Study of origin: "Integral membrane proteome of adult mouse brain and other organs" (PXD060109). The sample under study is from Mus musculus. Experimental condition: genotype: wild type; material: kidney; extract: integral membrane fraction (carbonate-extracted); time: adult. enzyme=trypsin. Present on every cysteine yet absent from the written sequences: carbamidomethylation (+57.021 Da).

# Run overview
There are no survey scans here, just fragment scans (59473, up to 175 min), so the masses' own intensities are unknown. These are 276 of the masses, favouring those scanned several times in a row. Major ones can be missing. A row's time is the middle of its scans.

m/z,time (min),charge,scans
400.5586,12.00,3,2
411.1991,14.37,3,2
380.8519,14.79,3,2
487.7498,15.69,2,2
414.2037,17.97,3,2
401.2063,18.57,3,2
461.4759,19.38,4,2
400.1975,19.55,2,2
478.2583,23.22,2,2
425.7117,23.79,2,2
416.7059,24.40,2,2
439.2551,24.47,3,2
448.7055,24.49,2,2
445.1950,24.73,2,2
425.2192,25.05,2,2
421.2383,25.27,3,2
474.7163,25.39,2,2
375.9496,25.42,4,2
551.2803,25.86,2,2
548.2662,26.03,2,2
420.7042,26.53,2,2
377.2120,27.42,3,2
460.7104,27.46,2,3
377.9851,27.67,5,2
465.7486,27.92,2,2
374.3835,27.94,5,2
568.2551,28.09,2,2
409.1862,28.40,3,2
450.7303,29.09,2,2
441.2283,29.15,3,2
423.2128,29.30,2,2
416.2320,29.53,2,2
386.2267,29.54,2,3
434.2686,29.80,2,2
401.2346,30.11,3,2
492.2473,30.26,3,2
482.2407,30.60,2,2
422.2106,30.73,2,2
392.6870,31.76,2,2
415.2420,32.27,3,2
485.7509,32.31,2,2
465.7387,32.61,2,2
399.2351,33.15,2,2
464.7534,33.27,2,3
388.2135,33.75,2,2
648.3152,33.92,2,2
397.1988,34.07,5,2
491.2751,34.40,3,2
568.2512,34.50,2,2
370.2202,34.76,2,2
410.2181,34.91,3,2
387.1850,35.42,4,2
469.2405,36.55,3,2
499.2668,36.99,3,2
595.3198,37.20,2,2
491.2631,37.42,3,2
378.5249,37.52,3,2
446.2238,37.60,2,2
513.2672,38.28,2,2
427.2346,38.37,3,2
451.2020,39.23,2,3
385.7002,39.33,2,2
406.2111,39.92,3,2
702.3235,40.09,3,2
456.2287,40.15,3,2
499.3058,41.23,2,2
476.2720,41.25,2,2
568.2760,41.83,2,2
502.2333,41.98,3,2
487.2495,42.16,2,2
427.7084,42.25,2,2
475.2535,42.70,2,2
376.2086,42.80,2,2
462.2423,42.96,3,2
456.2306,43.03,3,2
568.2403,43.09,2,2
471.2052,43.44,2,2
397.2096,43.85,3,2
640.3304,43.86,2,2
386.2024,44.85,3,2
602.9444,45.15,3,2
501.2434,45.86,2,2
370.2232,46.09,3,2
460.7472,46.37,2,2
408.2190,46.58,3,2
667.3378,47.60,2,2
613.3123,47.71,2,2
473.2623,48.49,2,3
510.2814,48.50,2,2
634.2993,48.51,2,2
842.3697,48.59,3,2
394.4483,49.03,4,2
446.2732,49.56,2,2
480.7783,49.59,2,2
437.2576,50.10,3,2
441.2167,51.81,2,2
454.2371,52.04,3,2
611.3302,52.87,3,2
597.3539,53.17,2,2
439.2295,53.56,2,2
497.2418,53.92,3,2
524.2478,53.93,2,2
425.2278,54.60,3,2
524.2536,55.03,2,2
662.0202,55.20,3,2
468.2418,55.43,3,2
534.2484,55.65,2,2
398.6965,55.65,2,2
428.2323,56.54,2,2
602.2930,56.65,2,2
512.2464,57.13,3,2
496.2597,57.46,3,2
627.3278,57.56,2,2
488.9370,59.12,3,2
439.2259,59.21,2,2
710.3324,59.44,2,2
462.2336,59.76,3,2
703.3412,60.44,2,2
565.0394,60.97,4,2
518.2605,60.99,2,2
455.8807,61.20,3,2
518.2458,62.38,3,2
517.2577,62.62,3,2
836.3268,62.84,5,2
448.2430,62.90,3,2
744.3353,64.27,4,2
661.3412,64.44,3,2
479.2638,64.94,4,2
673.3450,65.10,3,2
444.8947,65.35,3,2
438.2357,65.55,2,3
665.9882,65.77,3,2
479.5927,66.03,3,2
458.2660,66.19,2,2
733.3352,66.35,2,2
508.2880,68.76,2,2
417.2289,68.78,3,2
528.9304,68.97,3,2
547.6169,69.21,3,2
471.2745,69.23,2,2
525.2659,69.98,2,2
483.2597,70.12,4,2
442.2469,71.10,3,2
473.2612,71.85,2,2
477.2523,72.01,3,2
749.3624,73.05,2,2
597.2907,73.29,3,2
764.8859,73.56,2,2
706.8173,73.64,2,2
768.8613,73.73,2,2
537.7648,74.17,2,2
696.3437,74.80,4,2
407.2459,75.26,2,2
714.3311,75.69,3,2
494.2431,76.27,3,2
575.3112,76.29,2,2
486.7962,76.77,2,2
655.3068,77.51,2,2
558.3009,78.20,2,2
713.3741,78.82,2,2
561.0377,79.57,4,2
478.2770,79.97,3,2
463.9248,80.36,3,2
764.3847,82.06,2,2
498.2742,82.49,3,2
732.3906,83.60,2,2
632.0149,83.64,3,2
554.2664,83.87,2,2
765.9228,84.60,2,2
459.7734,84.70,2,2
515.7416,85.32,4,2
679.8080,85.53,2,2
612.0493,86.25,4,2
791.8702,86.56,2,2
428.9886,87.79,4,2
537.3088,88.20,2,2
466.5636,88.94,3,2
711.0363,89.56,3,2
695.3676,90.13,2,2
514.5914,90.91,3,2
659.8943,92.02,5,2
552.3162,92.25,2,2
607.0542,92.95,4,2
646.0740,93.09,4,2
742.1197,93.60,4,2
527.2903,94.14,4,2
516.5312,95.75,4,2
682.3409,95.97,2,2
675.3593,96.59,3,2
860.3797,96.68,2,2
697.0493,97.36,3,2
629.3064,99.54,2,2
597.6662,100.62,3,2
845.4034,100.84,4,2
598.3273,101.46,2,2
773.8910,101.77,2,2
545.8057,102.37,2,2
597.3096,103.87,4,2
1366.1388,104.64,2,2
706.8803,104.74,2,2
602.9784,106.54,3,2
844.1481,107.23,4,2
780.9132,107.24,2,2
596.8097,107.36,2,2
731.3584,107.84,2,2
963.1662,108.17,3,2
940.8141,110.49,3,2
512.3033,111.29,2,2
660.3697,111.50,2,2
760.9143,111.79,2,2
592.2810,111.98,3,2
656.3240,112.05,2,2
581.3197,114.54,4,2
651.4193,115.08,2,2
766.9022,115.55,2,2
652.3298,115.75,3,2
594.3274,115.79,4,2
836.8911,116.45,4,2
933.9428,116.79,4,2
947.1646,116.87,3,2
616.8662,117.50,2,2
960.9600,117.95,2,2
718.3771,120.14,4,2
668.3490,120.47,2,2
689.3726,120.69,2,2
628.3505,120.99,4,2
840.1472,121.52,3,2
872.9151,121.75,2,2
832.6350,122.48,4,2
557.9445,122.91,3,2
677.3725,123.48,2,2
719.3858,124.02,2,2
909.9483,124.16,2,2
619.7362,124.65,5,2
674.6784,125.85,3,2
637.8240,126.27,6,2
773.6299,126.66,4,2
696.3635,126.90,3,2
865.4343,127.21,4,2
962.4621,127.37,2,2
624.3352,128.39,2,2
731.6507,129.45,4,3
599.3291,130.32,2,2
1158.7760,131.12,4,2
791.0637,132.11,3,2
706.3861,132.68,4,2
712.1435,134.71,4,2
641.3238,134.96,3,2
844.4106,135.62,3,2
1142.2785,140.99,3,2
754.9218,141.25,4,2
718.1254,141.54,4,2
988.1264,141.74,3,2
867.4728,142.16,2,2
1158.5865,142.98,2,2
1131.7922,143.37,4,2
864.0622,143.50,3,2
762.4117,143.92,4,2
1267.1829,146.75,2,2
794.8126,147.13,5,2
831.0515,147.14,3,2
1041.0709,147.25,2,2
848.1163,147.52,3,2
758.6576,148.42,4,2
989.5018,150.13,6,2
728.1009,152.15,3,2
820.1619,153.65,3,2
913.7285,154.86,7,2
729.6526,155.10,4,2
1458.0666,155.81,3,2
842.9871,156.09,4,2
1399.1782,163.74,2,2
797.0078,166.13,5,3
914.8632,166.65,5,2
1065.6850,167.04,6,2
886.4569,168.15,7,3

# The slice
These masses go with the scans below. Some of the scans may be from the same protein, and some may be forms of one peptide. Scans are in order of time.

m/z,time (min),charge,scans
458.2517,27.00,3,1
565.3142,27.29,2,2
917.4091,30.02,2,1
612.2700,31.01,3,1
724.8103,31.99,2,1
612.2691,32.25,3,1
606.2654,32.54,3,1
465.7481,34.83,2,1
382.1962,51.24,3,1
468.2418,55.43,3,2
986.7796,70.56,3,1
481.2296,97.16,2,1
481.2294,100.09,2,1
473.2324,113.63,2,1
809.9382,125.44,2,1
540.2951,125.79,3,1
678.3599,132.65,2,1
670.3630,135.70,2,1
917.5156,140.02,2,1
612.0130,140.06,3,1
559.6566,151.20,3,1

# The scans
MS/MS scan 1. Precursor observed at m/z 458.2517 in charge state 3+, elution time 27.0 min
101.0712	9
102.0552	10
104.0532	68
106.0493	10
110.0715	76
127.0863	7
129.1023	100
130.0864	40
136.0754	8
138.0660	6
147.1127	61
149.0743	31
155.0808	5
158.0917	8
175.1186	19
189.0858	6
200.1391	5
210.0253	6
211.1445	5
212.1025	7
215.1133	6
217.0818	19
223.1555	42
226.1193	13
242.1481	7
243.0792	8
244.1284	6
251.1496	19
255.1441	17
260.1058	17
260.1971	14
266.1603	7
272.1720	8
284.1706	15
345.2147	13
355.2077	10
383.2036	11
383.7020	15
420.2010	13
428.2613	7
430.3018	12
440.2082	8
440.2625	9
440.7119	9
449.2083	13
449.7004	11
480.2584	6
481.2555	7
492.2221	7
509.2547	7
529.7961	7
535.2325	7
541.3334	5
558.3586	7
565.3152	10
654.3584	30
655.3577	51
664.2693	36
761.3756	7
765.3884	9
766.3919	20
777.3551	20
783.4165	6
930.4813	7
Proposed peptide: DKAKEENQGIIK (99%)
Annotated peaks:
ion	m/z
imm. Q	101.0712
imm. E	102.0552
y1-H2O	129.1023
y1-NH3	130.0864
y1	147.1127
b2-H2O	226.1193
b2	244.1284
y2	260.1971
y4	430.3018
b9-NH3^2	492.2221
y9^2	529.7961
y5-NH3	541.3334
y5	558.3586
y10^2	565.3152
y8	930.4813

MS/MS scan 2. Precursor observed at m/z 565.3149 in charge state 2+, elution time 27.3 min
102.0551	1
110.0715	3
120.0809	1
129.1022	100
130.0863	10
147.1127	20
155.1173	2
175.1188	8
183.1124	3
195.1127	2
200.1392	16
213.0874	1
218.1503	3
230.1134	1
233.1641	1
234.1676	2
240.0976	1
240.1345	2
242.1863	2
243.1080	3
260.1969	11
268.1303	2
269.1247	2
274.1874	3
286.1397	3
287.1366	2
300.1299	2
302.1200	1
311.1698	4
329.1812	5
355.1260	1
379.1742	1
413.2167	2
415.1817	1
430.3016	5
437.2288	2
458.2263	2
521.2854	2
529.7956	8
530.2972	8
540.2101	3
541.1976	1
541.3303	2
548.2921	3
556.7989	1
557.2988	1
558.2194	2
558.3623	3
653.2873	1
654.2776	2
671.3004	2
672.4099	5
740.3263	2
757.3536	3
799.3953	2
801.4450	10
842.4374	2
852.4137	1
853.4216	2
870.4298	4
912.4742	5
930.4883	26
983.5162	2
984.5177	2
Against scan 1, the neutral mass is about 243.12 Da lighter. The peaks in common include scan 1's y1, y2, y4, y5, y8 and y9^2.
Proposed peptide: AKEENQGIIK (99%)
Annotated peaks:
ion	m/z
imm. E	102.0551
y1-H2O	129.1022
y1-NH3	130.0863
y1	147.1127
b2-NH3	183.1124
b2	200.1392
y2-H2O	242.1863
int NQ	243.1080
y2	260.1969
int NQG	300.1299
b3-H2O	311.1698
b3	329.1812
b7^2	379.1742
int NQGI	413.2167
y4	430.3016
b4	458.2263
y9-NH3^2	521.2854
y9^2	529.7956
y9^2 13C	530.2972
y5-NH3	541.3303
precursor-NH3^2	556.7989
precursor-NH3^2 13C	557.2988
y5	558.3623
y6	672.4099
b7-NH3	740.3263
b7	757.3536
y7	801.4450
a8	842.4374
b8-H2O	852.4137
b8	870.4298
y8-H2O	912.4742
y8	930.4883
b9	983.5162
b9 13C	984.5177

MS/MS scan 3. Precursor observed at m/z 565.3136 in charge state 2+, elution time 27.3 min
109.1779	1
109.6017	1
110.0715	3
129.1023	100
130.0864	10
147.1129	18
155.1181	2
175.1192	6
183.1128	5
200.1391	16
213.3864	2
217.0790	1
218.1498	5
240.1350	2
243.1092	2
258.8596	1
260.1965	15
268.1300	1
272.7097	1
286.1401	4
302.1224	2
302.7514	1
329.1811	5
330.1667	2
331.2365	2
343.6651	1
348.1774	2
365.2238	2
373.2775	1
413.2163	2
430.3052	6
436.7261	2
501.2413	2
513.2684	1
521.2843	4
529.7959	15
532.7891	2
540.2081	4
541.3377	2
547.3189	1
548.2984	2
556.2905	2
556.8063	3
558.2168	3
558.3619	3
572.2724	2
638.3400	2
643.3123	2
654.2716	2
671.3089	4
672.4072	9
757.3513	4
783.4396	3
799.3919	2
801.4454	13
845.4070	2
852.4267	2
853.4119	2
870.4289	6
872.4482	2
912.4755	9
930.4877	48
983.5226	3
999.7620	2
Same precursor as scan 2 and at about the same time. The peaks in common include scan 2's y1, y2, y4, y5, y6, y7, y8 and y9^2.
Proposed peptide: AKEENQGIIK (99%)
Annotated peaks:
ion	m/z
y1-H2O	129.1023
y1-NH3	130.0864
y1	147.1129
b2-NH3	183.1128
b2	200.1391
int NQ	243.1092
y2	260.1965
b3	329.1811
y3	373.2775
int NQGI	413.2163
y4	430.3052
y9-NH3^2	521.2843
y9^2	529.7959
y5-NH3	541.3377
precursor-NH3^2	556.8063
y5	558.3619
b5	572.2724
y6	672.4072
b7	757.3513
y7-H2O	783.4396
y7	801.4454
b8-H2O	852.4267
b8-NH3	853.4119
b8	870.4289
y8-H2O	912.4755
y8	930.4877
b9	983.5226

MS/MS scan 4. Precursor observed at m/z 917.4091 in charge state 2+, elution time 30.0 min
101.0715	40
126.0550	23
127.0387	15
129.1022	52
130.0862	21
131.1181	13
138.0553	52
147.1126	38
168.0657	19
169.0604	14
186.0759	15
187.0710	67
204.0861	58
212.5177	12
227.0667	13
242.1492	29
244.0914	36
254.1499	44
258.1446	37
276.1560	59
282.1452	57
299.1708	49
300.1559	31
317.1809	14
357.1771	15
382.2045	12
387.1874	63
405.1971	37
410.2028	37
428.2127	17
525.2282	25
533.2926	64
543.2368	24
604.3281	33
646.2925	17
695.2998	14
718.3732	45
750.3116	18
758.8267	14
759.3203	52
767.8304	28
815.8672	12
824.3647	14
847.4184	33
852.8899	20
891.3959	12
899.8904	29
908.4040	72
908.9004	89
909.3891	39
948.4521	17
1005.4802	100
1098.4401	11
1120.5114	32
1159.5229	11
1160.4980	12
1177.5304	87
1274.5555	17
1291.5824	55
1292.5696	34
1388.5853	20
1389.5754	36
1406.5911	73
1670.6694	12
Proposed peptide: EGLQDNGDGTENAKEEK (99%)
Annotated peaks:
ion	m/z
imm. Q	101.0715
y1-H2O	129.1022
y1-NH3	130.0862
y1	147.1126
b2-H2O	169.0604
b2	187.0710
int LQ	242.1492
int QD	244.0914
y2-H2O	258.1446
y2	276.1560
b3-H2O	282.1452
int GLQ	299.1708
b3	300.1559
int LQD	357.1771
y3-H2O	387.1874
y3	405.1971
b4-H2O	410.2028
b4	428.2127
b5-H2O	525.2282
y4	533.2926
b5	543.2368
y5	604.3281
y12^2	646.2925
y13-NH3^2	695.2998
y6	718.3732
y14-H2O^2	758.8267
y14-NH3^2	759.3203
y14^2	767.8304
y15-NH3^2	815.8672
y15^2	824.3647
y7	847.4184
y16^2	852.8899
precursor-H2O^2	908.4040
precursor-NH3^2	908.9004
y8	948.4521
y9	1005.4802
b11-H2O	1098.4401
y10	1120.5114
y11-H2O	1159.5229
y11-NH3	1160.4980
y11	1177.5304
y12-NH3	1274.5555
y12	1291.5824
y13-H2O	1388.5853
y13-NH3	1389.5754
y13	1406.5911
b16-NH3	1670.6694

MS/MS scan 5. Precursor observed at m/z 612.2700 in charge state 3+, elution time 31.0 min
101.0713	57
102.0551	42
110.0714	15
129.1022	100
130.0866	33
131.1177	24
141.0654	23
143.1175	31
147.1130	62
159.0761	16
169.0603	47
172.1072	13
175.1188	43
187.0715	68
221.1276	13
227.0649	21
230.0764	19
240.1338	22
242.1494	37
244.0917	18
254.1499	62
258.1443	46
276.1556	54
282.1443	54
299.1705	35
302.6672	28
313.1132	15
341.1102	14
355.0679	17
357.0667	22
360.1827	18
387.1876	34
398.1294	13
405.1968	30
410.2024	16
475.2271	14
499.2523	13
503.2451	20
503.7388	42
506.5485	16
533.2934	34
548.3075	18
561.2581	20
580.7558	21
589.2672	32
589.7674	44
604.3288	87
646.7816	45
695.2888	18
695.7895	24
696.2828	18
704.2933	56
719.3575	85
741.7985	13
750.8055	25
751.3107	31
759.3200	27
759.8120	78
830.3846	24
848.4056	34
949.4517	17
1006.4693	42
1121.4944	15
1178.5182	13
Against scan 4, this peptide measures about 0.98 Da heavier. Recurring here: scan 4's b2, y1, y2, y3, y4 and y5. Moved by the same mass: scan 4's y6 to 719.3575, y7 to 848.4056, y8 to 949.4517, y9 to 1006.4693, y10 to 1121.4944.
Proposed peptide: EGLQDNGDGTEN[Deamidated]AKEEK (99%)
Annotated peaks:
ion	m/z
imm. Q	101.0713
a1	102.0551
y1-H2O	129.1022
y1-NH3	130.0866
y1	147.1130
a2	159.0761
b2-H2O	169.0603
b2	187.0715
int DN	230.0764
int LQ	242.1494
int QD	244.0917
y2-H2O	258.1443
y2	276.1556
b3-H2O	282.1443
int GLQ	299.1705
y5^2	302.6672
y6^2	360.1827
y3-H2O	387.1876
y3	405.1968
b4-H2O	410.2024
y8^2	475.2271
y9^2	503.7388
y4	533.2934
y10^2	561.2581
y11-H2O^2	580.7558
y11^2	589.7674
y5	604.3288
y12^2	646.7816
y13-H2O^2	695.2888
y13-NH3^2	695.7895
y13^2	704.2933
y6	719.3575
y14-H2O^2	759.3200
y14-NH3^2	759.8120
y7-H2O	830.3846
y7	848.4056
y8	949.4517
y9	1006.4693
y10	1121.4944
y11	1178.5182

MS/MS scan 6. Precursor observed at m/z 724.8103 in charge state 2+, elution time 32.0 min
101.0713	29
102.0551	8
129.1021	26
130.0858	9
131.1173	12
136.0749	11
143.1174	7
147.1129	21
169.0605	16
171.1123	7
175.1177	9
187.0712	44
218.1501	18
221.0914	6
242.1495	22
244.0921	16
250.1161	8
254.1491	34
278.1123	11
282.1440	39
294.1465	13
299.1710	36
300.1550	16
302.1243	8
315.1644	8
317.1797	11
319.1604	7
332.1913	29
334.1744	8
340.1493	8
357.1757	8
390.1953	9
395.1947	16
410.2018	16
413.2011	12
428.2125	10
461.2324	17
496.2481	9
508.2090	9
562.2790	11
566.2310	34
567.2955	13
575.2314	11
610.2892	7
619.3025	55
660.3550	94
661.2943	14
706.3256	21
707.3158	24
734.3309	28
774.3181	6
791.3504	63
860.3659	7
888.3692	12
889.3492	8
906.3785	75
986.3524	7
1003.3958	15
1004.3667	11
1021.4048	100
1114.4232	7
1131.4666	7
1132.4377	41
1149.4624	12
Compared with scan 5, this peptide measures about 386.18 Da lighter. The peaks in common include scan 5's b2 and y1. Shifted by that mass: that scan's y5 to 218.1501 (y2 here).
Proposed peptide: EGLQDN[Deamidated]GDGTENAK (99%)
Annotated peaks:
ion	m/z
imm. Q	101.0713
a1	102.0551
y1-H2O	129.1021
y1-NH3	130.0858
int GL-CO	143.1174
y1	147.1129
b2-H2O	169.0605
int GL	171.1123
b2	187.0712
y2	218.1501
int LQ	242.1495
int QD	244.0921
b3-H2O	282.1440
int GLQ	299.1710
b3	300.1550
y3-NH3	315.1644
y3	332.1913
int LQD	357.1757
b4-H2O	410.2018
b4	428.2125
y4	461.2324
y5	562.2790
y11-H2O^2	566.2310
y11^2	575.2314
y6	619.3025
y7	734.3309
y8-NH3	774.3181
y8	791.3504
y9-H2O	888.3692
y9-NH3	889.3492
y9	906.3785
y10-H2O	1003.3958
y10-NH3	1004.3667
y10	1021.4048
y11-NH3	1132.4377
y11	1149.4624

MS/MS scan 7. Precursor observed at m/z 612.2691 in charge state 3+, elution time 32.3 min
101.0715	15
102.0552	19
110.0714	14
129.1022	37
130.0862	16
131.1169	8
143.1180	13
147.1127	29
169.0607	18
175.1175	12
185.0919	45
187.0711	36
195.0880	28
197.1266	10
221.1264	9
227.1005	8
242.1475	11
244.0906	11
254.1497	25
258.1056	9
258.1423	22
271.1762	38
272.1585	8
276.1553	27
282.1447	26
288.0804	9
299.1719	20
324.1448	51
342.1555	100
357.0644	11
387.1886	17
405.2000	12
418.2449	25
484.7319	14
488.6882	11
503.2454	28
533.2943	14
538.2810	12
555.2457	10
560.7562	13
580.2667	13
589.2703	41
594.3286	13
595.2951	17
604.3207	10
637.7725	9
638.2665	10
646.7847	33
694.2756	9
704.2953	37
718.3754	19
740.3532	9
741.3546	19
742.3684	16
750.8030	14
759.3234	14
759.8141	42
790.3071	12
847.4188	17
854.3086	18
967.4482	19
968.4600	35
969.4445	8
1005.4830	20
The same precursor as scan 5. A modification may sit on another residue here, which would move the fragments between the two sites. Recurring here: that scan's b2, y1, y2, y3, y4, y5, y12^2 and y13^2.
Proposed peptide: EGLQDN[Deamidated]GDGTENAKEEK (99%)
Annotated peaks:
ion	m/z
imm. Q	101.0715
a1	102.0552
y1-H2O	129.1022
y1-NH3	130.0862
y1	147.1127
b2-H2O	169.0607
b2	187.0711
int LQ	242.1475
int QD	244.0906
y2-H2O	258.1423
a3	272.1585
y2	276.1553
b3-H2O	282.1447
int DN[Deamidated]G	288.0804
int GLQ	299.1719
y3-H2O	387.1886
y3	405.2000
y9^2	503.2454
y4	533.2943
y10^2	560.7562
y11-H2O^2	580.2667
y11^2	589.2703
y5	604.3207
y12-H2O^2	637.7725
y12-NH3^2	638.2665
y12^2	646.7847
y13^2	704.2953
y6	718.3754
y14-H2O^2	759.3234
y14-NH3^2	759.8141
y7	847.4188
y9	1005.4830

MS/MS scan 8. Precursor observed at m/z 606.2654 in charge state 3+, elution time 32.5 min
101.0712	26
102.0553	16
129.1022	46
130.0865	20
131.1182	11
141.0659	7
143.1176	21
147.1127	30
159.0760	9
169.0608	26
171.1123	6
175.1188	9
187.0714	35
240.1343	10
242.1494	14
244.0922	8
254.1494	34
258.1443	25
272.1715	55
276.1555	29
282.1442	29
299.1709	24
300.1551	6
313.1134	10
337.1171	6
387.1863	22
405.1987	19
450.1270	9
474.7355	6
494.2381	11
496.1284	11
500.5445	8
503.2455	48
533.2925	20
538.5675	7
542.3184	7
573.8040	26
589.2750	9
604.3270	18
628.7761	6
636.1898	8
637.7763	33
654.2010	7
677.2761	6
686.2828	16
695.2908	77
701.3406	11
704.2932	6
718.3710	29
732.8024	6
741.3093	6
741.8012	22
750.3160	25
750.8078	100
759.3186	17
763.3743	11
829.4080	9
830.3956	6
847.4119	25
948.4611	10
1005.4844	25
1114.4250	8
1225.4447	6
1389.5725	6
Against scan 4, this peptide measures about 17.03 Da lighter. Shared peaks include that scan's y2, y3, y4, y5, y6, y7, y8 and y9. Shifted by that mass, divided by the ion's charge: that scan's y12^2 to 637.7763, y13 to 1389.5725, y14^2 to 759.3186.
Proposed peptide: EGLQDN[Ammonia-loss]GDGTENAKEEK (75%)
Annotated peaks:
ion	m/z
imm. Q	101.0712
a1	102.0553
y1-H2O	129.1022
y1-NH3	130.0865
int GL-CO	143.1176
y1	147.1127
a2	159.0760
b2-H2O	169.0608
int GL	171.1123
b2	187.0714
int LQ	242.1494
int QD	244.0922
y2-H2O	258.1443
y2	276.1555
b3-H2O	282.1442
int GLQ	299.1709
b3	300.1551
y3-H2O	387.1863
y3	405.1987
y8^2	474.7355
y9-H2O^2	494.2381
y9^2	503.2455
y4	533.2925
y11^2	589.2750
y5	604.3270
y12-H2O^2	628.7761
y12^2	637.7763
y13-H2O^2	686.2828
y13^2	695.2908
y6-NH3	701.3406
y6	718.3710
y14-H2O^2	750.3160
y14-NH3^2	750.8078
y14^2	759.3186
y7-H2O	829.4080
y7-NH3	830.3956
y7	847.4119
y8	948.4611
y9	1005.4844
y13	1389.5725

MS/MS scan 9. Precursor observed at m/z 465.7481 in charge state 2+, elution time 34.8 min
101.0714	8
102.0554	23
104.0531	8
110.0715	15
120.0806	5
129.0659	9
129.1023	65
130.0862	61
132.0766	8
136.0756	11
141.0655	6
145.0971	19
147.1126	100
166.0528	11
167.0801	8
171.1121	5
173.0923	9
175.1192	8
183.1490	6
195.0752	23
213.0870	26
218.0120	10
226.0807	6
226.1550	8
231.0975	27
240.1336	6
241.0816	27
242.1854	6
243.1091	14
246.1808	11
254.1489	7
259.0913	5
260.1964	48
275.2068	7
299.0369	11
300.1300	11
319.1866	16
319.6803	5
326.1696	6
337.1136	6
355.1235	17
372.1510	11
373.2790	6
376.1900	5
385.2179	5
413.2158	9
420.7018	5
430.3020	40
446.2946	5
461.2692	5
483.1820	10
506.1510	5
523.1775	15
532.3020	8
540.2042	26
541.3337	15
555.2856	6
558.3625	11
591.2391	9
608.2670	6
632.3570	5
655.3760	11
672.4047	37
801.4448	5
Against scan 3, this peptide measures about 199.13 Da lighter. Shared peaks include scan 3's y1, y2, y3, y4, y5, y6 and y7.
Proposed peptide: EENQGIIK (99%)
Annotated peaks:
ion	m/z
imm. Q	101.0714
a1	102.0554
y1-H2O	129.1023
y1-NH3	130.0862
y1	147.1126
int GI	171.1121
a2	231.0975
b2-H2O	241.0816
y2-H2O	242.1854
int NQ	243.1091
b2	259.0913
y2	260.1964
int NQG	300.1300
b3-H2O	355.1235
int ENQ	372.1510
y3	373.2790
int NQGI	413.2158
y4	430.3020
b4-H2O	483.1820
b5-H2O	540.2042
y5-NH3	541.3337
y5	558.3625
y6-NH3	655.3760
y6	672.4047
y7	801.4448

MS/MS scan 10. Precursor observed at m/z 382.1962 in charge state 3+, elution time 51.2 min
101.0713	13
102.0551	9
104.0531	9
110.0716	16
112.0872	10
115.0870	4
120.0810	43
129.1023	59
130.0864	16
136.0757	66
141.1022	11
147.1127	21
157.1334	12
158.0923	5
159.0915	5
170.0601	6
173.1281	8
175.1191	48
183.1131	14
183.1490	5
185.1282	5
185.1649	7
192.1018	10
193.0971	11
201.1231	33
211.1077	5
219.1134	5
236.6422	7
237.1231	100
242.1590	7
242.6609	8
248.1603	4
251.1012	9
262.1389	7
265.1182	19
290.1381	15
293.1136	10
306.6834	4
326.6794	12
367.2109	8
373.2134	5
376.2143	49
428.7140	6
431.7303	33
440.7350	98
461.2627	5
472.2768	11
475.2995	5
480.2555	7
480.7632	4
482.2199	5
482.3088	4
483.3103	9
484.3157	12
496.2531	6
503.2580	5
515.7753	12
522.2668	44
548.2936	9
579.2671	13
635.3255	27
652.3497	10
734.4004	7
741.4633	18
Proposed peptide: TYEVSSFRR (99%)
Annotated peaks:
ion	m/z
imm. E	102.0551
imm. R-NH3	112.0872
imm. F	120.0810
imm. Y	136.0757
y1-NH3	158.0923
y1	175.1191
a2	237.1231
b2	265.1182
int YE	293.1136
y5^2	326.6794
y6-H2O^2	367.2109
y6^2	376.2143
y7-H2O^2	431.7303
y7^2	440.7350
y3-NH3	461.2627
y8^2	522.2668
y4-NH3	548.2936
y5-NH3	635.3255
y5	652.3497
y6-NH3	734.4004

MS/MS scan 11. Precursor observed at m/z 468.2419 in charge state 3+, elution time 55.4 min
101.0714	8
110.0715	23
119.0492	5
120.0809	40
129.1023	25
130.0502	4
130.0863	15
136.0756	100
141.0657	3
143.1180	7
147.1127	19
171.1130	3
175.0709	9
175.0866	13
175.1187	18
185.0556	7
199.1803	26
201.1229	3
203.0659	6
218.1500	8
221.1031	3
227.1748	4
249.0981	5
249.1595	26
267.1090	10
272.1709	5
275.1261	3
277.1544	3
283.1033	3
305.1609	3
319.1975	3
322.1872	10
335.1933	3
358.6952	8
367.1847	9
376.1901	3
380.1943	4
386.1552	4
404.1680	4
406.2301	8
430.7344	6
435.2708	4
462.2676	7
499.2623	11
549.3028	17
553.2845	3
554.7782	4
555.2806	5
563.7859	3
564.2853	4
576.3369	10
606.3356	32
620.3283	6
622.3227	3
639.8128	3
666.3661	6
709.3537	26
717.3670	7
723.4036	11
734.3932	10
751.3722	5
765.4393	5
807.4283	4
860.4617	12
Proposed peptide: YLEHHFGISTAK (99%)
Annotated peaks:
ion	m/z
imm. H	110.0715
imm. F	120.0809
y1-H2O	129.1023
y1-NH3	130.0863
imm. Y	136.0756
int GI-CO	143.1180
y1	147.1127
int GI	171.1130
y2-NH3	201.1229
y2	218.1500
int EH-H2O	249.0981
a2	249.1595
int EH	267.1090
int HH	275.1261
b2	277.1544
y3	319.1975
y10^3	376.1901
int LEH	380.1943
int EHH-H2O	386.1552
int EHH	404.1680
y4	406.2301
y8^2	430.7344
y9^2	499.2623
y10-H2O^2	554.7782
y10-H2O^2 13C	555.2806
y10^2	563.7859
y10^2 13C	564.2853
y6	576.3369
y11^2	620.3283
y7	723.4036
y8	860.4617

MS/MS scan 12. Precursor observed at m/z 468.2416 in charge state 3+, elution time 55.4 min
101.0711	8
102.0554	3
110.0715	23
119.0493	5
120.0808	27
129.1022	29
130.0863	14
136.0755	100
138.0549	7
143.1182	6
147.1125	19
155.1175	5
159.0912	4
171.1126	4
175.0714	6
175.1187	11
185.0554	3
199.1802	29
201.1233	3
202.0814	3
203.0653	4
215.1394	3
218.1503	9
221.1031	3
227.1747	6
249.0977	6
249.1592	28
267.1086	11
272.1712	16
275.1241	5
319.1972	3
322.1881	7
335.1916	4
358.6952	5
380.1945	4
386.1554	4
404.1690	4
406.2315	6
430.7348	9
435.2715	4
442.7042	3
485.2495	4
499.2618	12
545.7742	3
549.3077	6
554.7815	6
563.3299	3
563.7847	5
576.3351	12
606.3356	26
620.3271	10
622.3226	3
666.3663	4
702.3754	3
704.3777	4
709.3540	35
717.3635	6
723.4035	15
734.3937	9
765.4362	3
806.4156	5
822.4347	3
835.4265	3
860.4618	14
The same precursor as scan 11 and at about the same time. The peaks in common include that scan's y4, y6, y7, y8, y8^2, y9^2, y10^2 and y11^2.
Proposed peptide: YLEHHFGISTAK (99%)
Annotated peaks:
ion	m/z
imm. E	102.0554
imm. H	110.0715
imm. F	120.0808
y1-H2O	129.1022
y1-NH3	130.0863
imm. Y	136.0755
int GI-CO	143.1182
y1	147.1125
int GI	171.1126
y2-NH3	201.1233
y2	218.1503
int EH-H2O	249.0977
a2	249.1592
int EH	267.1086
int HH	275.1241
y3	319.1972
int LEH	380.1945
int EHH-H2O	386.1554
int EHH	404.1690
y4	406.2315
y8^2	430.7348
b7^2	442.7042
y9^2	499.2618
y10-H2O^2	554.7815
y10^2	563.7847
y6	576.3351
y11^2	620.3271
y7	723.4035
y8	860.4618
Probable second peptide in the scan: LISGVMTSK, charge 2, m/z 468.26; its peaks: b2 227.1747, y3 335.1916, y6 622.3226, y7 709.3540, y8 822.4347

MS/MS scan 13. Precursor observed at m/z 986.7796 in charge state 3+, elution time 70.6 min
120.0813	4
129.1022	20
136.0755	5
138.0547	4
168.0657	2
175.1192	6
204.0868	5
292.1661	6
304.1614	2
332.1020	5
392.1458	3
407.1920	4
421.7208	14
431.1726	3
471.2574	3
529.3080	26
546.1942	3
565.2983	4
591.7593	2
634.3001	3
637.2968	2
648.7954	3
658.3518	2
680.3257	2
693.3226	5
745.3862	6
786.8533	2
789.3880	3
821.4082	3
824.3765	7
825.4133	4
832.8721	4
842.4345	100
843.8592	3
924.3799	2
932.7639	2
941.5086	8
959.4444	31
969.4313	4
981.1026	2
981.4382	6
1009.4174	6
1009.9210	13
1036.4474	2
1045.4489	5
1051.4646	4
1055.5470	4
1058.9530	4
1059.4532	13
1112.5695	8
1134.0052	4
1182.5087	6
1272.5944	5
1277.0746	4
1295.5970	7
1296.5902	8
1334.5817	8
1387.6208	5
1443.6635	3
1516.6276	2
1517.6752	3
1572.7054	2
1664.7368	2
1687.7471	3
Proposed peptide: LTKTWDPVCGNNGLAYM[Oxidation]SPCLAGCEK (60%)
Annotated peaks:
ion	m/z
y1-H2O	129.1022
imm. Y	136.0755
int CGN	332.1020
b7^2	421.7208
int VCGN	431.1726
b8^2	471.2574
b6	745.3862
y14^2	786.8533
b7-NH3	825.4133
b7	842.4345
y15^2	843.8592
b8	941.5086
b17^2	969.4313
precursor-NH3^3	981.1026
precursor-NH3^3 13C	981.4382
y18^2	1009.4174
y18^2 13C	1009.9210
y19^2	1058.9530
b11	1272.5944
b13	1443.6635
y14	1572.7054

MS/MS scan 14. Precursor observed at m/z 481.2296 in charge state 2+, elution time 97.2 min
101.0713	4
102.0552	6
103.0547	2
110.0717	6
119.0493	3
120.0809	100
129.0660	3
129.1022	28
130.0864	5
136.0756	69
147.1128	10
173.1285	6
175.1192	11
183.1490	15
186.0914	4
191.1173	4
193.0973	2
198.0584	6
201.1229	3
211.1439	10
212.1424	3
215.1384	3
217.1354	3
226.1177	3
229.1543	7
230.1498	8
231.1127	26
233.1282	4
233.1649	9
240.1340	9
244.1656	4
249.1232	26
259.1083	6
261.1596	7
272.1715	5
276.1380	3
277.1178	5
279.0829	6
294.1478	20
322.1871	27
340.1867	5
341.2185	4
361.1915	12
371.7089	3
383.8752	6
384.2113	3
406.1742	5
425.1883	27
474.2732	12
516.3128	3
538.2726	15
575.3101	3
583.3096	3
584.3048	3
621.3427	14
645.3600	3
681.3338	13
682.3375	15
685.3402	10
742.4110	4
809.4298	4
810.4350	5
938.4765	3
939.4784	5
Proposed peptide: EFFLMM[Oxidation]K (99%)
Annotated peaks:
ion	m/z
a1	102.0552
imm. F	120.0809
y1-H2O	129.1022
y1-NH3	130.0864
y1	147.1128
y2-CH4SO	230.1498
a2	249.1232
b2-H2O	259.1083
y2-H2O	276.1380
b2	277.1178
y2	294.1478
y3-CH4SO	361.1915
b3-H2O	406.1742
y3	425.1883
y4-CH4SO	474.2732
y4	538.2726
y5-CH4SO	621.3427
y5	685.3402

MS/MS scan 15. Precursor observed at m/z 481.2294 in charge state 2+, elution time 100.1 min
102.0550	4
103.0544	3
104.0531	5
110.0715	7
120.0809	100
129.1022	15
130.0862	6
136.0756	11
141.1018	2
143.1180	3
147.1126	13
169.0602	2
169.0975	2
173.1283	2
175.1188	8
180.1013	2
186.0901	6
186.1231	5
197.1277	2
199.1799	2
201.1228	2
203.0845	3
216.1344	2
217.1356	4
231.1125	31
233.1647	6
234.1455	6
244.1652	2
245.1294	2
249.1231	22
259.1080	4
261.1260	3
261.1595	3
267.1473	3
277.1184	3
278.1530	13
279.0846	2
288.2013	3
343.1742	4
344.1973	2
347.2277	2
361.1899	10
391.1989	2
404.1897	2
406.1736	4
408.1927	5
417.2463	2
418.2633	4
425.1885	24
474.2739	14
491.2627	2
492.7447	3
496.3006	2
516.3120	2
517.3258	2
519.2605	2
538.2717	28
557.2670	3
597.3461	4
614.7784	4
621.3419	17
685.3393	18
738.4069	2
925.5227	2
Same precursor as scan 14, but 3 min later. A modification may sit on another residue here, which would move the fragments between the two sites. The peaks in common include scan 14's b2, y1, y3, y4 and y5.
Proposed peptide: EFFLM[Oxidation]MK (98%)
Annotated peaks:
ion	m/z
a1	102.0550
imm. M	104.0531
imm. F	120.0809
y1-H2O	129.1022
y1-NH3	130.0862
y1	147.1126
int FL-CO	233.1647
a2	249.1231
b2-H2O	259.1080
y2-NH3	261.1260
int FL	261.1595
b2	277.1184
y2	278.1530
int M[Oxidation]M	279.0846
y5^2	343.1742
y3-CH4SO	361.1899
b3-H2O	406.1736
y6-NH3^2	408.1927
y3	425.1885
y4-CH4SO	474.2739
b4-H2O	519.2605
y4	538.2717
y5-CH4SO	621.3419
y5	685.3393

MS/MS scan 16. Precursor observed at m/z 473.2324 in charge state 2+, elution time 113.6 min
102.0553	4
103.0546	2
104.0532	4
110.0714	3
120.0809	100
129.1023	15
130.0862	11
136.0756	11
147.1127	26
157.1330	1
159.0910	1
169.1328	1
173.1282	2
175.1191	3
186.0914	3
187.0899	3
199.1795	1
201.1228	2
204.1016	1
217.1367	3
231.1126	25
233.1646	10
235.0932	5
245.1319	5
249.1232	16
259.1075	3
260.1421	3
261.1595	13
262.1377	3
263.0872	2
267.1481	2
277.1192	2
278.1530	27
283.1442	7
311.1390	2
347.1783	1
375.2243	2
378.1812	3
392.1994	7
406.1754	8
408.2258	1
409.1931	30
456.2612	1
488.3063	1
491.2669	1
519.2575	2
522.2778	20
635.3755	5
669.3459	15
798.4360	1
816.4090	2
Compared with scan 15, the neutral mass is about 15.99 Da lighter. Recurring here: scan 15's b2, y1 and y2. Moved by the same mass: that scan's y3 to 409.1931, y4 to 522.2778, y5 to 669.3459.
Proposed peptide: EFFLMMK (99%)
Annotated peaks:
ion	m/z
a1	102.0553
imm. M	104.0532
imm. F	120.0809
y1-H2O	129.1023
y1-NH3	130.0862
y1	147.1127
int LM-CO	217.1367
int FL-CO	233.1646
int MM-CO	235.0932
int LM	245.1319
a2	249.1232
b2-H2O	259.1075
y2-H2O	260.1421
int FL	261.1595
int MM	263.0872
b2	277.1192
y2	278.1530
int FLM	392.1994
b3-H2O	406.1754
int FFL	408.2258
y3	409.1931
b4-H2O	519.2575
y4	522.2778
y5	669.3459
y6	816.4090
Probable second peptide in the scan: FYFLLDK, charge 2, m/z 473.26; its peaks: y2 262.1377, b2 311.1390, y3 375.2243, y4 488.3063, y5 635.3755, y6 798.4360

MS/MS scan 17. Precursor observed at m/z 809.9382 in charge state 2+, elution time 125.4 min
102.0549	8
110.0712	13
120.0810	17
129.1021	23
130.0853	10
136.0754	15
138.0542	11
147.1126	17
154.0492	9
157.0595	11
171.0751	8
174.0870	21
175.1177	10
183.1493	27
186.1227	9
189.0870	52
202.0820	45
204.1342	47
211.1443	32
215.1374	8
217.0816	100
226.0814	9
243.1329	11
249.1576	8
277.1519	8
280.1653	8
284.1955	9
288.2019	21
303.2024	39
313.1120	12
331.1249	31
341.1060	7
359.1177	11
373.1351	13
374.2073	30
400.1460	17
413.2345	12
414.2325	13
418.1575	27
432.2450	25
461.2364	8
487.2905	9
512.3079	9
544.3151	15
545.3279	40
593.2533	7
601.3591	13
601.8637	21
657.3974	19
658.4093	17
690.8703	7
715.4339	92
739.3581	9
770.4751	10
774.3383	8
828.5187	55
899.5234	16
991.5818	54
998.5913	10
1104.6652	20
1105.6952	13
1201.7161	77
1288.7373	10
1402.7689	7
Proposed peptide: SENSPLYIGILEVGK (99%)
Annotated peaks:
ion	m/z
imm. E	102.0549
y1-H2O	129.1021
y1-NH3	130.0853
imm. Y	136.0754
y1	147.1126
int NS-CO	174.0870
int PL-CO	183.1493
y2-H2O	186.1227
a2	189.0870
int NS	202.0820
y2	204.1342
int PL	211.1443
int LE-CO	215.1374
b2	217.0816
int LE	243.1329
int LY-CO	249.1576
int LY	277.1519
int IGI	284.1955
y3	303.2024
b3-H2O	313.1120
b3	331.1249
int PLY	374.2073
b4-H2O	400.1460
y4-H2O	414.2325
b4	418.1575
y4	432.2450
int SPLY	461.2364
y9-H2O^2	487.2905
int PLYIG	544.3151
y5	545.3279
y11^2	601.3591
int PLYIGI	657.3974
y6	658.4093
y7	715.4339
y8	828.5187
y9	991.5818
y10	1104.6652
y11	1201.7161

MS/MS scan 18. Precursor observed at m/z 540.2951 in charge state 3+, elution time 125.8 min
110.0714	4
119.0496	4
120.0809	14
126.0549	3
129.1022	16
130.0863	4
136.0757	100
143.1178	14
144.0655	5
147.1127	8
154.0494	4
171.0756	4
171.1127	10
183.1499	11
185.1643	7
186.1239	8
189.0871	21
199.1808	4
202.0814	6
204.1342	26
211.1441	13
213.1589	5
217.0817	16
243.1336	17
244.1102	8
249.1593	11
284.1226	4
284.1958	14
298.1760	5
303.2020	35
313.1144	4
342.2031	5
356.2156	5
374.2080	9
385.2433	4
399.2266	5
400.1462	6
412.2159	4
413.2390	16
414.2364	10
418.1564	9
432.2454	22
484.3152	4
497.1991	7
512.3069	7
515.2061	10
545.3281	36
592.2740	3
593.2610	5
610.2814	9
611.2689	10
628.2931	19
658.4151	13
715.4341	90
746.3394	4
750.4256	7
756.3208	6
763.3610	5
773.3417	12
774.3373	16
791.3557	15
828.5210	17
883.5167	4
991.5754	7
The same neutral mass as scan 17, in a different charge state and at about the same time. Recurring here: that scan's y2, y3, y4, y5, y6, y7, y8 and y9.
Proposed peptide: SENSPLYIGILEVGK (99%)
Annotated peaks:
ion	m/z
y1-H2O	129.1022
y1-NH3	130.0863
imm. Y	136.0757
int IG-CO	143.1178
y1	147.1127
int IG	171.1127
int PL-CO	183.1499
y2-H2O	186.1239
a2	189.0871
int NS	202.0814
y2	204.1342
int PL	211.1441
b2	217.0817
int LE	243.1336
int IGI	284.1958
int SPL	298.1760
y3	303.2020
b3-H2O	313.1144
int LEV	342.2031
int ILE	356.2156
int PLY	374.2080
int LEVG	399.2266
b4-H2O	400.1462
int NSPL	412.2159
int GILE	413.2390
y4-H2O	414.2364
b4	418.1564
y4	432.2454
b5-H2O	497.1991
b5	515.2061
y5	545.3281
b6-H2O	610.2814
b6-NH3	611.2689
b6	628.2931
y6	658.4151
y7	715.4341
a7	763.3610
b7-H2O	773.3417
b7-NH3	774.3373
b7	791.3557
y8	828.5210
y9	991.5754

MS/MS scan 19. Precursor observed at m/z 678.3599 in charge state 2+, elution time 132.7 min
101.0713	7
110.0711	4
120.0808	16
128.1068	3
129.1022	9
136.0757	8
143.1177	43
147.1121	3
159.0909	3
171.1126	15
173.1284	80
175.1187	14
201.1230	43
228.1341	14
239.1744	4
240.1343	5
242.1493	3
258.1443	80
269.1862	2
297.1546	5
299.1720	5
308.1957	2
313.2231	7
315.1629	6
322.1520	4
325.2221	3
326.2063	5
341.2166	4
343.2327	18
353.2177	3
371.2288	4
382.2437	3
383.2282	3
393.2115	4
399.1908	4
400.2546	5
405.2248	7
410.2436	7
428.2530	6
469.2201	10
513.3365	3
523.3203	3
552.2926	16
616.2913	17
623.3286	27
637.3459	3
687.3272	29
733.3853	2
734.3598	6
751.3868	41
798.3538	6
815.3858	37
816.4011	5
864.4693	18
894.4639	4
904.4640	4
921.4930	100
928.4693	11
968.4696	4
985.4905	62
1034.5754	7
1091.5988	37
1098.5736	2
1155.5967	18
Proposed peptide: SLGIGLQAFFM[Oxidation]R (99%)
Annotated peaks:
ion	m/z
imm. Q	101.0713
imm. F	120.0808
int LG-CO	143.1177
int LG	171.1126
a2	173.1284
y1	175.1187
b2	201.1230
int GIG	228.1341
b3-H2O	240.1343
int LQ	242.1493
b3	258.1443
int GLQ	299.1720
y2	322.1520
int LGIG	341.2166
a4	343.2327
b4-H2O	353.2177
b4	371.2288
a5	400.2546
y3-CH4SO	405.2248
b5-H2O	410.2436
b5	428.2530
y3	469.2201
b6-H2O	523.3203
y4-CH4SO	552.2926
y4	616.2913
y5-CH4SO	623.3286
y5	687.3272
y6-CH4SO	751.3868
y6-NH3	798.3538
y6	815.3858
y7-CH4SO	864.4693
y8-CH4SO	921.4930
y7	928.4693
y8-NH3	968.4696
y8	985.4905
y9-CH4SO	1034.5754
y10-CH4SO	1091.5988
y9	1098.5736
y10	1155.5967

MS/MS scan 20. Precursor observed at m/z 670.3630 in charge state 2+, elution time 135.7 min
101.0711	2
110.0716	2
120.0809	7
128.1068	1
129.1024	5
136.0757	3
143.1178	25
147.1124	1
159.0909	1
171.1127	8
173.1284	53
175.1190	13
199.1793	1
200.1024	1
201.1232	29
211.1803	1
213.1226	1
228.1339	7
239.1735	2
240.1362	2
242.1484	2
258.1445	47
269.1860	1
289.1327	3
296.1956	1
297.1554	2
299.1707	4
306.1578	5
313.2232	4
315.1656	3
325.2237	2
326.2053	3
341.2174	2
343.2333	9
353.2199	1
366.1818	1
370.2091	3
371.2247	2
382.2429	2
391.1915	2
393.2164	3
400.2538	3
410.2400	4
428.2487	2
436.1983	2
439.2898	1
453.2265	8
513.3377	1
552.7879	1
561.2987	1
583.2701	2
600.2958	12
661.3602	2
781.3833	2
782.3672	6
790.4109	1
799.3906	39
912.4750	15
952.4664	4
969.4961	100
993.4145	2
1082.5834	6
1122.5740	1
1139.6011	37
Relative to scan 19, this peptide measures about 15.99 Da lighter. The peaks in common include scan 19's b2, b3, b4, b5 and y1. Moved by the same mass: scan 19's y2 to 306.1578, y3 to 453.2265, y4 to 600.2958, y6 to 799.3906, y7 to 912.4750.
Proposed peptide: SLGIGLQAFFMR (99%)
Annotated peaks:
ion	m/z
imm. Q	101.0711
imm. F	120.0809
int LG-CO	143.1178
int LG	171.1127
a2	173.1284
y1	175.1190
int QA	200.1024
b2	201.1232
int GIG	228.1339
b3-H2O	240.1362
int LQ	242.1484
b3	258.1445
y2-NH3	289.1327
int GLQ	299.1707
y2	306.1578
int LGIG	341.2174
a4	343.2333
b4-H2O	353.2199
int AFF	366.1818
int GLQA	370.2091
b4	371.2247
a5	400.2538
b5-H2O	410.2400
b5	428.2487
y3-NH3	436.1983
y3	453.2265
y4-NH3	583.2701
y4	600.2958
precursor-H2O^2	661.3602
y6-NH3	782.3672
y6	799.3906
y7	912.4750
y8-NH3	952.4664
y8	969.4961
y9	1082.5834
y10-NH3	1122.5740
y10	1139.6011

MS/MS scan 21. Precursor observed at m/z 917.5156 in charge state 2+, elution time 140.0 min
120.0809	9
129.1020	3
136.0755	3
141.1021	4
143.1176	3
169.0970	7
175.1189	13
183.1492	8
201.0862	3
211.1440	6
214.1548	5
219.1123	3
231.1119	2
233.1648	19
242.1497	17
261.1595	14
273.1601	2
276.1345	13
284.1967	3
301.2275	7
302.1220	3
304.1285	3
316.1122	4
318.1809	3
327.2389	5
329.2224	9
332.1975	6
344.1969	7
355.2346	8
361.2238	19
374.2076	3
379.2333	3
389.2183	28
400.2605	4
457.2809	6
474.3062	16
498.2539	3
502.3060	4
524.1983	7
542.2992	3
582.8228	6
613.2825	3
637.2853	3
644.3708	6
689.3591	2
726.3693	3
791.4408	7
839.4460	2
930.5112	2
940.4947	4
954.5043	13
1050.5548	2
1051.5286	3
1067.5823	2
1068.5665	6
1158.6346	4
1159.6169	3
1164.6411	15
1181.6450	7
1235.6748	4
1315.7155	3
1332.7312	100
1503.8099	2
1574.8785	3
Proposed peptide: LFAGIPAPIYFGALIDR (75%); alternatively IFAGIPAPIYFGALIDR (25%)
Mass alone cannot separate the I and L versions.
Annotated peaks (top candidate):
ion	m/z
imm. F	120.0809
imm. Y	136.0755
int PA-CO	141.1021
int PA	169.0970
y1	175.1189
int IP-CO	183.1492
int IP	211.1440
int FA	219.1123
a2	233.1648
int AGI	242.1497
b2	261.1595
int FAG	276.1345
b3	332.1975
int GALI	355.2346
a4	361.2238
int PIY	374.2076
int IPAP	379.2333
b4	389.2183
a5	474.3062
b5	502.3060
int PAPIY	542.2992
y10^2	582.8228
y6	644.3708
y7	791.4408
y8	954.5043
y9-NH3	1050.5548
y9	1067.5823
y10	1164.6411
y11	1235.6748
y12-NH3	1315.7155
y12	1332.7312
Probable second peptide in the scan: EPAEDILQTLLDSTYK, charge 2, m/z 918.47; its peaks: y4 498.2539, y5 613.2825, y6 726.3693, y7 839.4460, y8 940.4947, y10 1181.6450

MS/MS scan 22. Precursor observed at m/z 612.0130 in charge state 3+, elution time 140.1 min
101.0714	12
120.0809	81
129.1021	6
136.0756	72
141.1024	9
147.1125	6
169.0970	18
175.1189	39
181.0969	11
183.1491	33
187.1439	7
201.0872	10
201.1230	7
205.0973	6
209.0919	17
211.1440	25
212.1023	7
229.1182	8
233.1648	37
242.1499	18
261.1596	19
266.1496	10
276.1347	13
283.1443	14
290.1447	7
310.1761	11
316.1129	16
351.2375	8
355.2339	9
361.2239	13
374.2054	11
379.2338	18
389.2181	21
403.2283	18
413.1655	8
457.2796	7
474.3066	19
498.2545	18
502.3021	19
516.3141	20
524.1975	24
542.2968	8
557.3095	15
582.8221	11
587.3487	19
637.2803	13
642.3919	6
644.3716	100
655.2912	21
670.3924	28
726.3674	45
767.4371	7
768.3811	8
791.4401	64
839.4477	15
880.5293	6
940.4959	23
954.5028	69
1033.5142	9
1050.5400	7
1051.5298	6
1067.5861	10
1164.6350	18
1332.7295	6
Proposed peptide: LFAGIPAPIYFGALIDR (75%); alternatively IFAGIPAPIYFGALIDR (25%)
Mass alone cannot separate the I and L versions.
Annotated peaks (top candidate):
ion	m/z
imm. F	120.0809
imm. Y	136.0756
int PA-CO	141.1024
int PA	169.0970
y1	175.1189
int IP-CO	183.1491
int ID-CO	201.1230
int FG	205.0973
int IP	211.1440
int ID	229.1182
a2	233.1648
int AGI	242.1499
b2	261.1596
int PAP	266.1496
int FAG	276.1347
y2	290.1447
int GALI	355.2339
a4	361.2239
int PIY	374.2054
int IPAP	379.2338
b4	389.2181
y3	403.2283
a5	474.3066
b5	502.3021
y4	516.3141
int PAPIY	542.2968
y10^2	582.8221
y5	587.3487
a7	642.3919
y6	644.3716
b7	670.3924
b8	767.4371
y7	791.4401
b9	880.5293
y8	954.5028
y9	1067.5861
y10	1164.6350
y12	1332.7295

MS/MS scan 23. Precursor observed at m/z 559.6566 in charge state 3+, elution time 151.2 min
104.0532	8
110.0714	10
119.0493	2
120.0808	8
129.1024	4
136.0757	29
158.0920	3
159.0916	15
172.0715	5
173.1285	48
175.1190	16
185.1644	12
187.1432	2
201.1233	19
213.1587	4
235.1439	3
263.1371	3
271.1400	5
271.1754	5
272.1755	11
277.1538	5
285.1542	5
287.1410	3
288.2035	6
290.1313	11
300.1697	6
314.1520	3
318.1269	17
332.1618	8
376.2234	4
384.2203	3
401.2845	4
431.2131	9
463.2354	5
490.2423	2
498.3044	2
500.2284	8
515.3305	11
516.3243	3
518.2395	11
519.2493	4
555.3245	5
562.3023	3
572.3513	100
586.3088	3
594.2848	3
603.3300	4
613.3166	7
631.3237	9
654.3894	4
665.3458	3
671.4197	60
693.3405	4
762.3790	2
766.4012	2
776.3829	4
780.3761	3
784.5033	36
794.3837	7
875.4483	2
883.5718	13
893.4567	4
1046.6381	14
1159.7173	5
Proposed peptide: SLMWIYVLVGNIIR (99%)
Annotated peaks:
ion	m/z
imm. M	104.0532
imm. Y	136.0757
y1-NH3	158.0920
imm. W	159.0916
int GN	172.0715
a2	173.1285
y1	175.1190
int VL-CO	185.1644
b2	201.1233
int VL	213.1587
int YV-CO	235.1439
int YV	263.1371
int VGN	271.1400
y2-NH3	271.1754
int WI-CO	272.1755
int IY	277.1538
int GNI	285.1542
y2	288.2035
int MW-CO	290.1313
int WI	300.1697
b3-H2O	314.1520
int MW	318.1269
b3	332.1618
int IYV	376.2234
y3	401.2845
int LMW	431.2131
int WIY	463.2354
y4-NH3	498.3044
b4-H2O	500.2284
y4	515.3305
b4	518.2395
y5-NH3	555.3245
int WIYV	562.3023
y5	572.3513
a5	603.3300
b5-H2O	613.3166
b5	631.3237
y6-NH3	654.3894
y6	671.4197
b6-H2O	776.3829
y7	784.5033
b6	794.3837
b7-H2O	875.4483
y8	883.5718
b7	893.4567
y9	1046.6381
y10	1159.7173

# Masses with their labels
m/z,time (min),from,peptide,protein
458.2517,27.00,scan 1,DKAKEENQGIIK,Slco1a6
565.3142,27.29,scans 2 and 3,AKEENQGIIK,Slco1a6
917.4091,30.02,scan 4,EGLQDNGDGTENAKEEK,Slco1a6 (or a close relative)
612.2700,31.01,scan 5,EGLQDNGDGTEN[Deamidated]AKEEK,Slco1a6 (or a close relative)
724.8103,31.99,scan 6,EGLQDN[Deamidated]GDGTENAK,Slco1a6 (or a close relative)
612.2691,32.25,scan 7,EGLQDN[Deamidated]GDGTENAKEEK,Slco1a6 (or a close relative)
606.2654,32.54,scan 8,EGLQDN[Ammonia-loss]GDGTENAKEEK (uncertain),"Slco1a6 (or a close relative), if the peptide is right"
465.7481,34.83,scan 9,EENQGIIK,Slco1a6
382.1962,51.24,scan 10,TYEVSSFRR,Slco1a6
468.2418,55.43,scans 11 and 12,YLEHHFGISTAK,Slco1a6
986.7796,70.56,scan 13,LTKTWDPVCGNNGLAYM[Oxidation]SPCLAGCEK (uncertain),"Slco1a6, if the peptide is right"
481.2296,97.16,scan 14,EFFLMM[Oxidation]K,Slco1a6
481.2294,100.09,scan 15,EFFLM[Oxidation]MK,Slco1a6
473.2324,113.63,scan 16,EFFLMMK,Slco1a6
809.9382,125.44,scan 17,SENSPLYIGILEVGK,Slco1a6
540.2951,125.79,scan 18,SENSPLYIGILEVGK,Slco1a6
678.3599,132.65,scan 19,SLGIGLQAFFM[Oxidation]R,Slco1a6
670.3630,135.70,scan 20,SLGIGLQAFFMR,Slco1a6
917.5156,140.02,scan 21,LFAGIPAPIYFGALIDR (I or L uncertain),Slco1a6 (or a close relative)
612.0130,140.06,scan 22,LFAGIPAPIYFGALIDR (I or L uncertain),Slco1a6 (or a close relative)
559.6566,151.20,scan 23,SLMWIYVLVGNIIR,Slco1a6 (or a close relative)

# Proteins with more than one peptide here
- Scans 1, 2, 3, 4, 5, 6, 7, 9, 10, 11, 12, 14, 15, 16, 17, 18, 19, 20, 21, 22 and 23: 12 peptides of Solute carrier organic anion transporter family member 1A6 (Slco1a6, Q99J94). These scans cover residues 155-168, 189-203, 273-289, 292-310, 342-353, 545-573 and 591-599 of its 670 residues. 4 of the peptides could also come from a close relative. Scans 8 and 13 may belong here too.